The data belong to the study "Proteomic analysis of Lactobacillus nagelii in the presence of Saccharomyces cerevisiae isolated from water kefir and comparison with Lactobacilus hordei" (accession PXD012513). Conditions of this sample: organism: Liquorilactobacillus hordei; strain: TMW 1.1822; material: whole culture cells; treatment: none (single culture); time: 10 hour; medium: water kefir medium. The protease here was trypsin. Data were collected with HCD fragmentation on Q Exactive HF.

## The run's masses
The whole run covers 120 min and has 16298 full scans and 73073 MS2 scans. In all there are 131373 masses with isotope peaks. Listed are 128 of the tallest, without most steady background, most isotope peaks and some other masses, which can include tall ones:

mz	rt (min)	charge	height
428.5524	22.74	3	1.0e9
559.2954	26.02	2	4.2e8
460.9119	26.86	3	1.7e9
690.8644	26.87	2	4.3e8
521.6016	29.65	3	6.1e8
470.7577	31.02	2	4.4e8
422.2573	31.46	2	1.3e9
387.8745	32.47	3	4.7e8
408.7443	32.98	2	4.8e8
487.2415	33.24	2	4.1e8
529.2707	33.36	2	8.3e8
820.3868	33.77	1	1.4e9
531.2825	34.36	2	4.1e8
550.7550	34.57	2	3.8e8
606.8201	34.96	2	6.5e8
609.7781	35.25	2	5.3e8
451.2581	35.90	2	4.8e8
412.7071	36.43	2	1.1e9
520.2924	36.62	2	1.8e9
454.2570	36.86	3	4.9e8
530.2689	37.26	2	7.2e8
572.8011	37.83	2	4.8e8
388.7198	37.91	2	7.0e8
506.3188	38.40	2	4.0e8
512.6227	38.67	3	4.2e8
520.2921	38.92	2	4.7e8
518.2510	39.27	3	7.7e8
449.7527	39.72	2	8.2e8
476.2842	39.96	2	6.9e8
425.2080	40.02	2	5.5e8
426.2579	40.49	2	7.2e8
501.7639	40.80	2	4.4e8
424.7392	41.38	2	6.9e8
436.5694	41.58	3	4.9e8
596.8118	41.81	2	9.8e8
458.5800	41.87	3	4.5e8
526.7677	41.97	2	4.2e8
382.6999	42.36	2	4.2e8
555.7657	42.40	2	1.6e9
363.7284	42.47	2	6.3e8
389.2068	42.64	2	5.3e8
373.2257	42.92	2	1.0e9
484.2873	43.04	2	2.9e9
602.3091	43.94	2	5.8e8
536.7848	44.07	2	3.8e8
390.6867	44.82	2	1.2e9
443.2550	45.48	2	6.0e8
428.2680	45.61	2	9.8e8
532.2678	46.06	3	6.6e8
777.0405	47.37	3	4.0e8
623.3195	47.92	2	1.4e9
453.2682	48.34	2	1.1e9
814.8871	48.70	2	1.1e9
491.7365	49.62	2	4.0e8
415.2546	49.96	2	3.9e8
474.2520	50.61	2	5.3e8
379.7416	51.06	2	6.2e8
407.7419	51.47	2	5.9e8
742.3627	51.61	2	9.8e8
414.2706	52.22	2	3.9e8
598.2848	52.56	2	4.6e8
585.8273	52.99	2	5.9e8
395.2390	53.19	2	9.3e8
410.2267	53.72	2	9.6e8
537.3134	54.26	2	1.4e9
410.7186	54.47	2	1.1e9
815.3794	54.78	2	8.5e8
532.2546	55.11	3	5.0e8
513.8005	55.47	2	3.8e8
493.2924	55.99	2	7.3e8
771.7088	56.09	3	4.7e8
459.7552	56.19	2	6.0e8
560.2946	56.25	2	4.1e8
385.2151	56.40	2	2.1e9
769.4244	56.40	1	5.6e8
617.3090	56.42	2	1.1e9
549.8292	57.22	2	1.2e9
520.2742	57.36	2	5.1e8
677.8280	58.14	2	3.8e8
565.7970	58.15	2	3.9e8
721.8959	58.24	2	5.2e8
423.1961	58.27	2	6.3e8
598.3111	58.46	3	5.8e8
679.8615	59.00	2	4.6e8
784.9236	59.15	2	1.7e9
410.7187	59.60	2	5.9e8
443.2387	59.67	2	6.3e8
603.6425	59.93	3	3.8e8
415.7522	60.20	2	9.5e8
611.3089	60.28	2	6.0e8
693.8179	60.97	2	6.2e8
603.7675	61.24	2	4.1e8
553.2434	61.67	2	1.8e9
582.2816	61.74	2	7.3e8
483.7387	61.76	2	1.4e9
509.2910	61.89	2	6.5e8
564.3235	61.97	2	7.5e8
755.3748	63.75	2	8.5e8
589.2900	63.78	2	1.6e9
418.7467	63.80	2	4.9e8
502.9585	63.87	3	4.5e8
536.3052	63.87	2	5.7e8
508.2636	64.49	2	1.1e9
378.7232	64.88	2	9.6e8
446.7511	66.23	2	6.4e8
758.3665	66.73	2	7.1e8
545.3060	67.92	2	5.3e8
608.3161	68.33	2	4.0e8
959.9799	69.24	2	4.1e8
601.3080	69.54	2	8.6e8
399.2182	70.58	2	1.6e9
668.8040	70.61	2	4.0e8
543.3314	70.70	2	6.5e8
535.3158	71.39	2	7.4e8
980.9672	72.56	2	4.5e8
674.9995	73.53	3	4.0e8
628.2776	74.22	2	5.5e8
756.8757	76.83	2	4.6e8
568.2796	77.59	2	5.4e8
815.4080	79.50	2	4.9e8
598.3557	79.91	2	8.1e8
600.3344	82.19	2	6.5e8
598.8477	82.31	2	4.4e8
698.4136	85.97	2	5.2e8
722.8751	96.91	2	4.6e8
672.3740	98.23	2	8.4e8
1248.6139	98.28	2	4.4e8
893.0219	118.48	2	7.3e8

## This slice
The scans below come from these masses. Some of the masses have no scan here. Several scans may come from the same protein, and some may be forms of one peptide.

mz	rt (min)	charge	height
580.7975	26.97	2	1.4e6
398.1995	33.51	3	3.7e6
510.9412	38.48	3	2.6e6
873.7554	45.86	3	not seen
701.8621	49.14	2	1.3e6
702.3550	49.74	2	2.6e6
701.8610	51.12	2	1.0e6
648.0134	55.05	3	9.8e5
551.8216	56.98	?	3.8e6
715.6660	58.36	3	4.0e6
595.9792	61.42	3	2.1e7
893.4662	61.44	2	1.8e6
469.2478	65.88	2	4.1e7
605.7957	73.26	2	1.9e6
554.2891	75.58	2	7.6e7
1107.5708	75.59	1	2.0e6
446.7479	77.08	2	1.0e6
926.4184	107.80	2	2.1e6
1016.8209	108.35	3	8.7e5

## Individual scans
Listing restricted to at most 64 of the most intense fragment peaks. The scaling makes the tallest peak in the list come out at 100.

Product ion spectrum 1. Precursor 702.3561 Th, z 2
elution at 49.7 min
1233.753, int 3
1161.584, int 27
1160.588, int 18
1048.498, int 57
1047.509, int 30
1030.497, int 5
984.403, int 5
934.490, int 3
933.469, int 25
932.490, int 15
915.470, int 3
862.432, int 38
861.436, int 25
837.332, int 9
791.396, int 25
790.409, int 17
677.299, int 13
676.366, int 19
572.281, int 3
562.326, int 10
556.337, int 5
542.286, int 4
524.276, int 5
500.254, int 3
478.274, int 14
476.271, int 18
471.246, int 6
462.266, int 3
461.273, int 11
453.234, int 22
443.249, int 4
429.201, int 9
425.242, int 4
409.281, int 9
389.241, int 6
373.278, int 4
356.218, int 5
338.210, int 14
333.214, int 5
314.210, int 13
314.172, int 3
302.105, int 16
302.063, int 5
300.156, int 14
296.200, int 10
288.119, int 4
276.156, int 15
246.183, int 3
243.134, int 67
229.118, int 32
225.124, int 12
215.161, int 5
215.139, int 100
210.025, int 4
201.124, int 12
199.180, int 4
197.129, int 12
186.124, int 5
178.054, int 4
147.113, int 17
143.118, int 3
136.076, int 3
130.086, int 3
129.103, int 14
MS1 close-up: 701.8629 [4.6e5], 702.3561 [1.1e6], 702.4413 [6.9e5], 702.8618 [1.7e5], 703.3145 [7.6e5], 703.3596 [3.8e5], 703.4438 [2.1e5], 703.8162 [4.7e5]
Assignments: 147.113: y(1) +K | 246.183: y(2) +V | 333.214: y(3) +S | 461.273: y(5) +GA | 562.326: y(6) +T | 676.366: y(7) +N | 791.396: y(8) +N(+0.98) | 862.432: y(9) +A | 933.469: y(10) +A | 1048.498: y(11) +D | 1161.584: y(12) +I | 243.134: b(2) +EI | 356.218: b(3) +I | 471.246: b(4) +D | 542.286: b(5) +A | 129.103: y(1)-H2O | 130.086: y(1)-NH3 | 915.470: y(10)-H2O | 1030.497: y(11)-H2O | 572.281: y(12)-H2O++ | 225.124: b(2)-H2O | 338.210: b(3)-H2O | 453.234: b(4)-H2O | 524.276: b(5)-H2O | 215.139: a(2) | 201.124: int(ID-CO) | 229.118: int(ID) | 300.156: int(IDA)
Possible identities:
1) EIIDAAN(+0.98)NTGASVK [0.95]
From: Small ribosomal subunit protein uS7 (rpsG, A0A3Q8C8J9, Liquorilactobacillus hordei)

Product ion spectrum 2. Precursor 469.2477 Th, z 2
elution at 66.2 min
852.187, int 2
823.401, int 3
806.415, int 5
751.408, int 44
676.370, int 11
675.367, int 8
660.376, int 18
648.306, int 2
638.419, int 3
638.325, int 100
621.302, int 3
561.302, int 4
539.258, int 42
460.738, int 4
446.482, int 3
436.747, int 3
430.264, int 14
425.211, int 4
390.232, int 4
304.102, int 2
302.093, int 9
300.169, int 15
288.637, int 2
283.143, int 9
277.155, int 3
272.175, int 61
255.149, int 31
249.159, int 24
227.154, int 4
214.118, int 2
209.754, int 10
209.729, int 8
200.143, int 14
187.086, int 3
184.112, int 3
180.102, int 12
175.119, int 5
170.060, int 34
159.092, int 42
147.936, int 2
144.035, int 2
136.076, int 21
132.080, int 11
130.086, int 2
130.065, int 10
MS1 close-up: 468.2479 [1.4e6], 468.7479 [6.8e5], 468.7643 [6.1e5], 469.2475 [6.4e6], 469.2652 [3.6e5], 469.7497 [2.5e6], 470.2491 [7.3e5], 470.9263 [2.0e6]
Assignments: 175.119: y(1) +R | 425.211: y(3) +YS | 539.258: y(4) +N | 638.325: y(5) +V | 751.408: y(6) +I | 300.169: b(2) +WI | 621.302: y(5)-NH3 | 272.175: a(2) | 460.738: p-NH3++ | 214.118: int(VN) | 136.076: Y immonium | 159.092: W immonium
Possible identities:
1) WIVNYSR [0.50]
2) WLVNYSR [0.50]
From: Small ribosomal subunit protein uS7 (rpsG, A0A3Q8C8J9, Liquorilactobacillus hordei)

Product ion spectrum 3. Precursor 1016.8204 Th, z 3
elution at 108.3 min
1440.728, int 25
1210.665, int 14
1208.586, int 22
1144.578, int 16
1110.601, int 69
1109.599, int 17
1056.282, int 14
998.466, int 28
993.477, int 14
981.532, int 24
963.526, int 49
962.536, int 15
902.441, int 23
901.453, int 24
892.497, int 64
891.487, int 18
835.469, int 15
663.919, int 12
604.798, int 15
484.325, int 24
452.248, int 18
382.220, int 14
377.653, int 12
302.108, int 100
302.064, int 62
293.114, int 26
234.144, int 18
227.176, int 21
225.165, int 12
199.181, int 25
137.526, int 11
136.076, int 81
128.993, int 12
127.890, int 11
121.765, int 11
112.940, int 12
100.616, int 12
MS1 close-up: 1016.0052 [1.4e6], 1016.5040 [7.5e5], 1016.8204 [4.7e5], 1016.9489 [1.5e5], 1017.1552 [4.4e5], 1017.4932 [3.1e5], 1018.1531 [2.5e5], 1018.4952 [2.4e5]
Assignments: 998.466: y(8) | 1208.586: y(10) +PL | 604.798: y(10)++ | 227.176: b(2) +IL | 199.181: a(2) | 136.076: Y immonium
Possible identities:
1) ILYEAFDSIKEETGNEPLEVFEEAM(+15.99)K as its M+1 isotope [0.60]
From: Small ribosomal subunit protein uS7 (rpsG, A0A3Q8C8J9, Liquorilactobacillus hordei), if the peptide is right

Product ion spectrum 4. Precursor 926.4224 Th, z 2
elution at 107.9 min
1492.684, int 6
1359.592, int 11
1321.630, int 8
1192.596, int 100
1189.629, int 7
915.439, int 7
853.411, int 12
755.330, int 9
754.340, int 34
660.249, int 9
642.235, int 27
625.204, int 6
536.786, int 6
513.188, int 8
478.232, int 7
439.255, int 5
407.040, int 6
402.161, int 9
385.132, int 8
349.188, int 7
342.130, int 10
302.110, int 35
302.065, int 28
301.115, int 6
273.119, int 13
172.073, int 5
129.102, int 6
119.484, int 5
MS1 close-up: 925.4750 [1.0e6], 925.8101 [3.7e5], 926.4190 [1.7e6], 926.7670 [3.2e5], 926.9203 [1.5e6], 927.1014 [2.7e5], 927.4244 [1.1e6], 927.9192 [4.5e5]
Assignments: 349.188: y(3) +AMK | 478.232: y(4) +E | 754.340: y(6) +FE | 853.411: y(7) +V | 1192.596: y(10) +PLE | 1321.630: y(11) +E | 1492.684: y(13) +GN | 660.249: b(6) | 129.102: y(1)-H2O | 342.130: b(3)-H2O | 513.188: b(5)-H2O | 642.235: b(6)-H2O | 172.073: int(GN) | 273.119: int(TGN) | 301.115: int(GNE) | 402.161: int(ETGN) | 439.255: int(PLEV)
Possible identities:
1) EETGNEPLEVFEEAMK [0.90]
From: Small ribosomal subunit protein uS7 (rpsG, A0A3Q8C8J9, Liquorilactobacillus hordei)

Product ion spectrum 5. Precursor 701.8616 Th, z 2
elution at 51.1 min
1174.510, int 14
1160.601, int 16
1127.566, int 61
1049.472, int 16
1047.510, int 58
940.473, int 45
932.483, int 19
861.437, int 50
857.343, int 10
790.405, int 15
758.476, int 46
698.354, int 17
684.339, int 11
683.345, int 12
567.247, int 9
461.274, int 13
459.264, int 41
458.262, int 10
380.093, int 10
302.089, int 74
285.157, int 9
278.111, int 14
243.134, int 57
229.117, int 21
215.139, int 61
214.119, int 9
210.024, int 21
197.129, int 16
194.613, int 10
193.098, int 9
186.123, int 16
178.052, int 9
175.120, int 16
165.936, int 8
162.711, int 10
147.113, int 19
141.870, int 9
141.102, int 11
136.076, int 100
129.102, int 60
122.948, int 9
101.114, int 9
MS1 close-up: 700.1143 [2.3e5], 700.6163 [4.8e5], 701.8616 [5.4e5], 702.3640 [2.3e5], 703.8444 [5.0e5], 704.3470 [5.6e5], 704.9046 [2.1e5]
Relative to scan 1, this peptide measures about 0.99 Da lighter. Shared peaks include that scan's b(2), y(1) and y(5). Shifted by that mass: that scan's y(8) to 790.405, y(9) to 861.437, y(10) to 932.483, y(11) to 1047.510, y(12) to 1160.601.
Assignments: 147.113: y(1) +K | 461.274: y(5) | 790.405: y(8) +NNT | 861.437: y(9) +A | 932.483: y(10) +A | 1047.510: y(11) +D | 1160.601: y(12) +I | 243.134: b(2) +EI | 129.102: y(1)-H2O | 215.139: a(2)
Possible identities:
1) EIIDAANNTGASVK [0.99]
From: Small ribosomal subunit protein uS7 (rpsG, A0A3Q8C8J9, Liquorilactobacillus hordei)

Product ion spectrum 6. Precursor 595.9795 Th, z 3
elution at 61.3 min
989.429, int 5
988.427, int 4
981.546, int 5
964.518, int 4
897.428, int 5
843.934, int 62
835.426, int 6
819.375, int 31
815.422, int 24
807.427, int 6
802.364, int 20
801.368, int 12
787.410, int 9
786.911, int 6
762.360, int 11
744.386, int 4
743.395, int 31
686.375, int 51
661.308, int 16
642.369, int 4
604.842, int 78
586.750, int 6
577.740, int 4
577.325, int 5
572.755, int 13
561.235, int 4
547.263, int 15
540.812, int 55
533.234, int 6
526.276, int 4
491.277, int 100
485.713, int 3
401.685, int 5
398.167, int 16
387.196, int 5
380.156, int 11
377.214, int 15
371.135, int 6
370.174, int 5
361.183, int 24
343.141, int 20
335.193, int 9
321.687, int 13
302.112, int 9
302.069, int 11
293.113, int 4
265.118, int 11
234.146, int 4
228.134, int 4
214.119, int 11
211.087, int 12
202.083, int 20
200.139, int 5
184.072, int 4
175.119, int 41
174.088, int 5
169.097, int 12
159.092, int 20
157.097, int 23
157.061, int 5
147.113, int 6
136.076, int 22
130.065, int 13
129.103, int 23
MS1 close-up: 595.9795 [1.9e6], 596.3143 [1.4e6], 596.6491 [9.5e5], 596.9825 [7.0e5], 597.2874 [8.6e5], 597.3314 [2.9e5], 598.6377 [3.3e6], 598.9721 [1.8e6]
Assignments: 175.119: y(1) +R | 387.196: y(3) +PD | 642.369: y(5) +VR | 321.687: y(5)++ | 981.546: y(8) +PIE | 491.277: y(8)++ | 540.812: y(9)++ +V | 604.842: y(10)++ +Q | 686.375: y(11)++ +Y | 743.395: y(12)++ +N | 786.911: y(13)++ +S | 815.422: y(14)++ +G | 843.934: y(15)++ +G | 157.097: b(2) +VG | 214.119: b(3) +G | 370.174: y(3)-NH3 | 526.276: y(4)-NH3 | 964.518: y(8)-NH3 | 835.426: y(15)-NH3++ | 398.167: b(5)-NH3 | 561.235: b(6)-NH3 | 129.103: a(2) | 174.088: int(SN-CO) | 184.072: int(SN-H2O) | 200.139: int(QV-CO) | 202.083: int(SN) | 228.134: int(QV) | 136.076: Y immonium | 787.410: y(13)++ iso1
Possible identities:
1) VGGSNYQVPIEVRPDR [0.99]
From: Small ribosomal subunit protein uS7 (rpsG, A0A3Q8C8J9, Liquorilactobacillus hordei)

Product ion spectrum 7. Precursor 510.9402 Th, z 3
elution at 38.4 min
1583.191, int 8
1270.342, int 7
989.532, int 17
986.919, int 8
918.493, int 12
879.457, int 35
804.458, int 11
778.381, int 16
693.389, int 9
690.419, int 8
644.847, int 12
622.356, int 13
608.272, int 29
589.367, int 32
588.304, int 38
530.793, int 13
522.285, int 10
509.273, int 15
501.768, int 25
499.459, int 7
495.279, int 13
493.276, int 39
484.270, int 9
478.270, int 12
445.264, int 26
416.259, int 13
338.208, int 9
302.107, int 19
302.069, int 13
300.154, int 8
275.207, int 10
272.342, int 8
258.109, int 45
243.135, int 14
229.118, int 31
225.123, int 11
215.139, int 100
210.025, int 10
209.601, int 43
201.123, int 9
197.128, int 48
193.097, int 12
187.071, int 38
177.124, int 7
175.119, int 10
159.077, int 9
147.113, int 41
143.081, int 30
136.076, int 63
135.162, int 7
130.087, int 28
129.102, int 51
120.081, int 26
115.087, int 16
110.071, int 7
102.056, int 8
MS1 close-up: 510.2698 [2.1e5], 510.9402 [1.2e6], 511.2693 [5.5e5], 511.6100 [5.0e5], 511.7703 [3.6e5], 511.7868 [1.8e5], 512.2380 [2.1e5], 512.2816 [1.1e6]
Against scan 5, the neutral mass is about 128.09 Da heavier. Recurring here: scan 5's b(2) and y(1). Moved by the same mass: that scan's y(5) to 589.367 (y(6) here), y(8) to 918.493 (y(9) here), y(9) to 989.532 (y(10) here).
Assignments: 147.113: y(1) +K | 275.207: y(2) +K | 589.367: y(6) | 690.419: y(7) +T | 804.458: y(8) +N | 918.493: y(9) +N | 989.532: y(10) +A | 495.279: y(10)++ | 530.793: y(11)++ +A | 588.304: y(12)++ +D | 644.847: y(13)++ +I | 243.135: b(2) +EI | 129.102: y(1)-H2O | 130.087: y(1)-NH3 | 522.285: y(11)-NH3++ | 225.123: b(2)-H2O | 338.208: b(3)-H2O | 102.056: a(1) | 215.139: a(2) | 258.109: int(DAA) | 300.154: int(IDA)
Possible identities:
1) EIIDAANNTGASVKK [0.99]
From: Small ribosomal subunit protein uS7 (rpsG, A0A3Q8C8J9, Liquorilactobacillus hordei)

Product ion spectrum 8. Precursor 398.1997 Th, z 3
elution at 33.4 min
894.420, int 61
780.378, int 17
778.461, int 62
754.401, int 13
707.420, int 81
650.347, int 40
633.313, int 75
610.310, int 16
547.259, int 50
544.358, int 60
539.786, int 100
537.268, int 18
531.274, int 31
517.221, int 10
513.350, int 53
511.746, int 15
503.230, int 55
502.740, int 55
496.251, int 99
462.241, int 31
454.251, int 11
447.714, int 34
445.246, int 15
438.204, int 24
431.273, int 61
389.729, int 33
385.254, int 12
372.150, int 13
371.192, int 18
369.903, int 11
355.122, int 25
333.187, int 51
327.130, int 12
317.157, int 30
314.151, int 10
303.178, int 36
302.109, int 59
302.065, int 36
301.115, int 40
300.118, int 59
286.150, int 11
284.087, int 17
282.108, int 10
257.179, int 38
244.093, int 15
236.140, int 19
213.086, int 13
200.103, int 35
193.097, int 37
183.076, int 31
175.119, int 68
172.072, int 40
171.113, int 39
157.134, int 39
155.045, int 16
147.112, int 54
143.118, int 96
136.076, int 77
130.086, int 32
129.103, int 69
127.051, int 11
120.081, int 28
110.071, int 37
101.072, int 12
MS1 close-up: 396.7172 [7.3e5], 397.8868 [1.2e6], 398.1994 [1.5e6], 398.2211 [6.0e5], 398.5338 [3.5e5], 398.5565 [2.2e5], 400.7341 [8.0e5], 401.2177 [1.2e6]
Assignments: 175.119: y(1) +R | 333.187: y(3) +GT | 496.251: y(4) +Y | 633.313: y(5) +H | 317.157: y(5)++ | 780.378: y(6) +F | 894.420: y(7) +N | 447.714: y(7)++ | 511.746: y(8)++ +Q | 547.259: y(9)++ +A | 171.113: b(2) +VA | 502.740: y(8)-H2O++ | 503.230: y(8)-NH3++ | 143.118: a(2) | 101.072: Q immonium | 110.071: H immonium | 120.081: F immonium | 136.076: Y immonium
Possible identities:
1) VAQNFHYGTR [0.99]
From: Anaerobic ribonucleoside-triphosphate reductase-activating protein (BSQ49_03240, A0A3Q8CY93, Liquorilactobacillus hordei)

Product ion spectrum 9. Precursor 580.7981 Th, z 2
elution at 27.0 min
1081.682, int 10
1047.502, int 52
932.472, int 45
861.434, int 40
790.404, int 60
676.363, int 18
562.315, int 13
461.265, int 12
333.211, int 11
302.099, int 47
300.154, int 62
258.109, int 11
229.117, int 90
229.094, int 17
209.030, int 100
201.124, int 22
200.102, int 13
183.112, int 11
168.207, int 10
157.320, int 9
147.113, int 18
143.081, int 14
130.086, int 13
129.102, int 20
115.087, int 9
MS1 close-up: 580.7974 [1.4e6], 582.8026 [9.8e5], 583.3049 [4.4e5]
Relative to scan 5, this peptide measures about 242.13 Da lighter. Recurring here: that scan's y(1), y(5), y(8), y(9), y(10) and y(11).
Assignments: 147.113: y(1) +K | 333.211: y(3) +SV | 461.265: y(5) +GA | 562.315: y(6) +T | 676.363: y(7) +N | 790.404: y(8) +N | 861.434: y(9) +A | 932.472: y(10) +A | 1047.502: y(11) +D | 229.117: b(2) +ID | 300.154: b(3) +A | 129.102: y(1)-H2O | 130.086: y(1)-NH3 | 201.124: a(2) | 115.087: int(AA-CO) | 143.081: int(AA) | 229.094: int(NN) | 258.109: int(DAA)
Possible identities:
1) IDAANNTGASVK [0.99]
From: Small ribosomal subunit protein uS7 (rpsG, A0A3Q8C8J9, Liquorilactobacillus hordei)

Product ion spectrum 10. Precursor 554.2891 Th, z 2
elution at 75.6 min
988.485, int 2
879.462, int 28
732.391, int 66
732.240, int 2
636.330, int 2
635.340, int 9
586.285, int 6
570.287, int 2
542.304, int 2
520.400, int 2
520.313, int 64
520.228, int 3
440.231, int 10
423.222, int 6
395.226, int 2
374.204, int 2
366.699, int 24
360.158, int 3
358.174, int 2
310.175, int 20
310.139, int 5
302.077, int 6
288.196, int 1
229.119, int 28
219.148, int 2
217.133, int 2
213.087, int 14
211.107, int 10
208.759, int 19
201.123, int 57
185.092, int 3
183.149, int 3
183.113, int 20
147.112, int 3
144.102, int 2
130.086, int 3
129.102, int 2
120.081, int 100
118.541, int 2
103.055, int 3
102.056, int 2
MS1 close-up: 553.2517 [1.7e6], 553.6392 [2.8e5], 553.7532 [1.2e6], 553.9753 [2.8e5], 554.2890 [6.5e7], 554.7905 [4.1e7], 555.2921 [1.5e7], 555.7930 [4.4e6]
Assignments: 147.112: y(1) +K | 310.175: y(2) +Y | 520.313: y(4) +PI | 635.340: y(5) +D | 732.391: y(6) +P | 366.699: y(6)++ | 879.462: y(7) +F | 440.231: y(7)++ | 229.119: b(2) +EV | 129.102: y(1)-H2O | 130.086: y(1)-NH3 | 211.107: b(2)-H2O | 358.174: b(3)-H2O | 102.056: a(1) | 201.123: a(2) | 185.092: int(PD-CO) | 213.087: int(PD) | 310.139: int(PDP) | 360.158: int(FPD) | 374.204: int(PIY) | 423.222: int(PDPI) | 586.285: int(PDPIY) | 120.081: F immonium
Possible identities:
1) EVFPDPIYK [0.99]
From: Small ribosomal subunit protein uS7 (rpsG, A0A3Q8C8J9, Liquorilactobacillus hordei)

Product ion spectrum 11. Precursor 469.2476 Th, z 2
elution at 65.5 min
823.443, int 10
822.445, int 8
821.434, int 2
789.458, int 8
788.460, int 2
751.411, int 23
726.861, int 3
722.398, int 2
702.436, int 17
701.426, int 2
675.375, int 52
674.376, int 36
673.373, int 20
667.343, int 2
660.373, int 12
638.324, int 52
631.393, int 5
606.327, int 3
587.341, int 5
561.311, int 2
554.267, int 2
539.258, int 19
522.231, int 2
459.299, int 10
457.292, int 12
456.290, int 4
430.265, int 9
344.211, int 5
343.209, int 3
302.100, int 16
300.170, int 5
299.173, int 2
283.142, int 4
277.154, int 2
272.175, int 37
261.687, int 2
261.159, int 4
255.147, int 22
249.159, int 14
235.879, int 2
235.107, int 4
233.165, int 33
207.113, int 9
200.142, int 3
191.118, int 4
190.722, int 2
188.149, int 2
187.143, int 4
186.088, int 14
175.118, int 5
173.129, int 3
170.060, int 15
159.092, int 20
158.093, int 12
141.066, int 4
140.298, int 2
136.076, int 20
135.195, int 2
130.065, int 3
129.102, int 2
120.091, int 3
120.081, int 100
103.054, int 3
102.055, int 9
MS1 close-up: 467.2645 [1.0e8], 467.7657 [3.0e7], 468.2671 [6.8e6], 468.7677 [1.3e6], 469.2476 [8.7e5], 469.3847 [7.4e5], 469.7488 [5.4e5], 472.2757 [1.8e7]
Assignments: 175.118: y(1) +R | 539.258: y(4) +NYS | 638.324: y(5) +V | 751.411: y(6) +I | 300.170: b(2) +WI | 158.093: y(1)-NH3 | 522.231: y(4)-NH3 | 272.175: a(2) | 136.076: Y immonium | 159.092: W immonium
Possible identities:
1) WIVNYSR [0.45]
2) WLVNYSR [0.45]
From: Small ribosomal subunit protein uS7 (rpsG, A0A3Q8C8J9, Liquorilactobacillus hordei)

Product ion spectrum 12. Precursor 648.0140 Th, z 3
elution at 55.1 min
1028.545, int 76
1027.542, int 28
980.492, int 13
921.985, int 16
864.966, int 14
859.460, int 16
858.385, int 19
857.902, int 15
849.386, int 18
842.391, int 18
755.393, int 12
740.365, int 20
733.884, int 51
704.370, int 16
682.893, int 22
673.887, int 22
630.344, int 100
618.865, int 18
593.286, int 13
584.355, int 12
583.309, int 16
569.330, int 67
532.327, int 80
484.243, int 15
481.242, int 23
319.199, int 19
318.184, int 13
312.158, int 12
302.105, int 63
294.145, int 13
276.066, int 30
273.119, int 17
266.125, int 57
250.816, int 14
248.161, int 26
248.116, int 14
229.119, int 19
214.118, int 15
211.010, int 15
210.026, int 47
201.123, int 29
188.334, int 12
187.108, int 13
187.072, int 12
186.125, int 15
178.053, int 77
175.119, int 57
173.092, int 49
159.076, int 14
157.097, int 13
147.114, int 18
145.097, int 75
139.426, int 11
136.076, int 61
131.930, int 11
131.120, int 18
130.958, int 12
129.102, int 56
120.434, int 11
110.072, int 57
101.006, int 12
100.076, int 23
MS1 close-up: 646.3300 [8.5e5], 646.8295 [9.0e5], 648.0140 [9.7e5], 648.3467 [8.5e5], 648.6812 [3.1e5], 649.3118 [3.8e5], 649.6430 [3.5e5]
Relative to scan 6, the neutral mass is about 156.10 Da heavier. Shared peaks include scan 6's b(2), b(3) and y(1). Moved by the same mass, divided by the ion's charge: scan 6's y(8)++ to 569.330 (y(9)++ here), y(9)++ to 618.865 (y(10)++ here), y(10)++ to 682.893 (y(11)++ here), y(13)++ to 864.966 (y(14)++ here), y(15)++ to 921.985 (y(16)++ here).
Assignments: 175.119: y(1) +R | 569.330: y(9)++ | 618.865: y(10)++ +V | 682.893: y(11)++ +Q | 864.966: y(14)++ +SNY | 921.985: y(16)++ +GG | 157.097: b(2) +VG | 214.118: b(3) +G | 673.887: y(11)-H2O++ | 129.102: a(2) | 186.125: a(3) | 136.076: Y immonium
Possible identities:
1) VGGSNYQVPIEVRPDRR [0.90]
From: Small ribosomal subunit protein uS7 (rpsG, A0A3Q8C8J9, Liquorilactobacillus hordei)

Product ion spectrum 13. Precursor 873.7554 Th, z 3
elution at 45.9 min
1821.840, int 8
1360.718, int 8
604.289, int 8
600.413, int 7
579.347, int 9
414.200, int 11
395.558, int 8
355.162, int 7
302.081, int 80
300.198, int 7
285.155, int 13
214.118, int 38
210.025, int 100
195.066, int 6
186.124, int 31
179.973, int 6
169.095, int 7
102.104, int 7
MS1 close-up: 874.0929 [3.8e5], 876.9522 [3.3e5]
Assignments: -
Possible identities: not identified

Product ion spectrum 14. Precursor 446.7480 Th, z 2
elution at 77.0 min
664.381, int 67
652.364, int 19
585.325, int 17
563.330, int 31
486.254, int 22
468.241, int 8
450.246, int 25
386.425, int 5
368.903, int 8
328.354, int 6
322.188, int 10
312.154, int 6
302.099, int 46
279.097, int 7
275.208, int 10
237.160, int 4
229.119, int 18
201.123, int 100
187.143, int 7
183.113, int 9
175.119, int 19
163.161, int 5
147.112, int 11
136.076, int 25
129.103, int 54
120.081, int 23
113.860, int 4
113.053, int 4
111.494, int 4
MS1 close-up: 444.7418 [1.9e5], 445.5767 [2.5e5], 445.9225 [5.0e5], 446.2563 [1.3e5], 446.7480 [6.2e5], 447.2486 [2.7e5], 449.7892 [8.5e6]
Assignments: 175.119: y(1) +R | 322.188: y(2) +F | 450.246: y(3) +Q | 563.330: y(4) +L | 664.381: y(5) +T | 229.119: b(2) +DL | 312.154: b(3)-H2O | 201.123: a(2) | 120.081: F immonium
Possible identities:
1) DLTLQFR [0.99]
From: Anaerobic ribonucleoside-triphosphate reductase-activating protein (BSQ49_03240, A0A3Q8CY93, Liquorilactobacillus hordei)

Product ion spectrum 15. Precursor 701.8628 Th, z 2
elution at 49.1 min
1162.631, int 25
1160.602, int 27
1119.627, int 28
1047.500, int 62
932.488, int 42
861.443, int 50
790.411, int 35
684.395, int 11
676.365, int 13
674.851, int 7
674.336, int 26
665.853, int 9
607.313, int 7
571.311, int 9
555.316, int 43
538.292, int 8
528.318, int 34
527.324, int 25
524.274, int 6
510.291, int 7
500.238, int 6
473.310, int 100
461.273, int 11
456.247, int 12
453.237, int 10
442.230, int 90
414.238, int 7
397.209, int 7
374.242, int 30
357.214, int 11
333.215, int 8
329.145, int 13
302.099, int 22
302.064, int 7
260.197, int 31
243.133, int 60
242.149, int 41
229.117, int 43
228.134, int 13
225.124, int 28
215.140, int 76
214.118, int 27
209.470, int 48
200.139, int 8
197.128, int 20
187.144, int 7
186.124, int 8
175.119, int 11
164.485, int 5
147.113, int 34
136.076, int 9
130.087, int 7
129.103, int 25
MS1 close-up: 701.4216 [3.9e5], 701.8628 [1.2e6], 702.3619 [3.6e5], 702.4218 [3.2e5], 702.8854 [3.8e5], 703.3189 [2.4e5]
Same precursor as scan 5, but 2 min earlier. The peaks in common include scan 5's b(2), y(1), y(5), y(8), y(9), y(10), y(11) and y(12).
Assignments: 147.113: y(1) +K | 333.215: y(3) +SV | 461.273: y(5) +GA | 676.365: y(7) +NT | 790.411: y(8) +N | 861.443: y(9) +A | 932.488: y(10) +A | 1047.500: y(11) +D | 1160.602: y(12) +I | 243.133: b(2) +EI | 129.103: y(1)-H2O | 130.087: y(1)-NH3 | 225.124: b(2)-H2O | 453.237: b(4)-H2O | 524.274: b(5)-H2O | 215.140: a(2)
Possible identities:
1) EIIDAANNTGASVK [0.99]
From: Small ribosomal subunit protein uS7 (rpsG, A0A3Q8C8J9, Liquorilactobacillus hordei)

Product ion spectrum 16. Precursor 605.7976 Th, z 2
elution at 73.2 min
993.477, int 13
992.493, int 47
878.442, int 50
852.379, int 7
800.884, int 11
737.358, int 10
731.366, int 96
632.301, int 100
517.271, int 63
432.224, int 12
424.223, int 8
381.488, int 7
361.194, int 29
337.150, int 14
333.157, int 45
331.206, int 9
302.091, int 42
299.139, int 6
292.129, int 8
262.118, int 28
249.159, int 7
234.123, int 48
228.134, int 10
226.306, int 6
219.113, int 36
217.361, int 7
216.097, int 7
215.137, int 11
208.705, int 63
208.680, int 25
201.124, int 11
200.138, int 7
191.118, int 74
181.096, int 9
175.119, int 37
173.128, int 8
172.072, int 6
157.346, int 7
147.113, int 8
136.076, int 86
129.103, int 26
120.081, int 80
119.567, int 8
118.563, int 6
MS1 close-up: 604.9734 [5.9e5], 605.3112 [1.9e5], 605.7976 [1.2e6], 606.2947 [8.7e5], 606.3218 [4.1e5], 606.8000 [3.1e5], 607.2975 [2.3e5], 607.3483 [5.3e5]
Assignments: 175.119: y(1) +R | 331.206: y(3) +GV | 517.271: y(5) +GE | 632.301: y(6) +D | 731.366: y(7) +V | 878.442: y(8) +F | 992.493: y(9) +N | 219.113: b(2) +AF | 333.157: b(3) +N | 191.118: a(2) | 234.123: int(FN-CO) | 262.118: int(FN) | 120.081: F immonium
Possible identities:
1) AFNFVDGEGVR [0.99]
From: Anaerobic ribonucleoside-triphosphate reductase-activating protein (BSQ49_03240, A0A3Q8CY93, Liquorilactobacillus hordei)

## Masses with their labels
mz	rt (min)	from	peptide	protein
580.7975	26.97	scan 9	IDAANNTGASVK	rpsG
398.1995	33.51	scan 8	VAQNFHYGTR	Anaerobic ribonucleoside-triphosphate reductase-activating protein (A0A3Q8CY93)
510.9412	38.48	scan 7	EIIDAANNTGASVKK	rpsG
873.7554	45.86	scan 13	not assigned	-
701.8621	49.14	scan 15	EIIDAANNTGASVK	rpsG
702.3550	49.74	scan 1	EIIDAAN(+0.98)NTGASVK	rpsG
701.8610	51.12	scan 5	EIIDAANNTGASVK	rpsG
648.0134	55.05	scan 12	VGGSNYQVPIEVRPDRR	rpsG
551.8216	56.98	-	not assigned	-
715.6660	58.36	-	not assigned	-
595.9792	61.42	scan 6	VGGSNYQVPIEVRPDR	rpsG
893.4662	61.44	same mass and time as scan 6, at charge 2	VGGSNYQVPIEVRPDR	rpsG
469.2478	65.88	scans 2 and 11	WIVNYSR (I or L uncertain)	rpsG
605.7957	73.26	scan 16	AFNFVDGEGVR	Anaerobic ribonucleoside-triphosphate reductase-activating protein (A0A3Q8CY93)
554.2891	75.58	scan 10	EVFPDPIYK	rpsG
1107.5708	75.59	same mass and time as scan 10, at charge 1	EVFPDPIYK	rpsG
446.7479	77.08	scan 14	DLTLQFR	Anaerobic ribonucleoside-triphosphate reductase-activating protein (A0A3Q8CY93)
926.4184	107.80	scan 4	EETGNEPLEVFEEAMK	rpsG
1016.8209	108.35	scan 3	ILYEAFDSIKEETGNEPLEVFEEAM(+15.99)K as its M+1 isotope (uncertain)	rpsG, if the peptide is right

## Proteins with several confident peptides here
- Scans 1, 2, 4, 5, 6, 7, 9, 10, 11, 12 and 15: 8 peptides of Small ribosomal subunit protein uS7 (rpsG, A0A3Q8C8J9, Liquorilactobacillus hordei). These scans cover residues 11-19, 52-67, 80-96, 103-109 and 123-137 of its 156 residues. Scan 3 may belong here too.
- Scans 8, 14 and 16: 3 peptides of Anaerobic ribonucleoside-triphosphate reductase-activating protein (BSQ49_03240, A0A3Q8CY93, Liquorilactobacillus hordei). These scans cover residues 34-44, 63-72 and 163-169 of its 196 residues.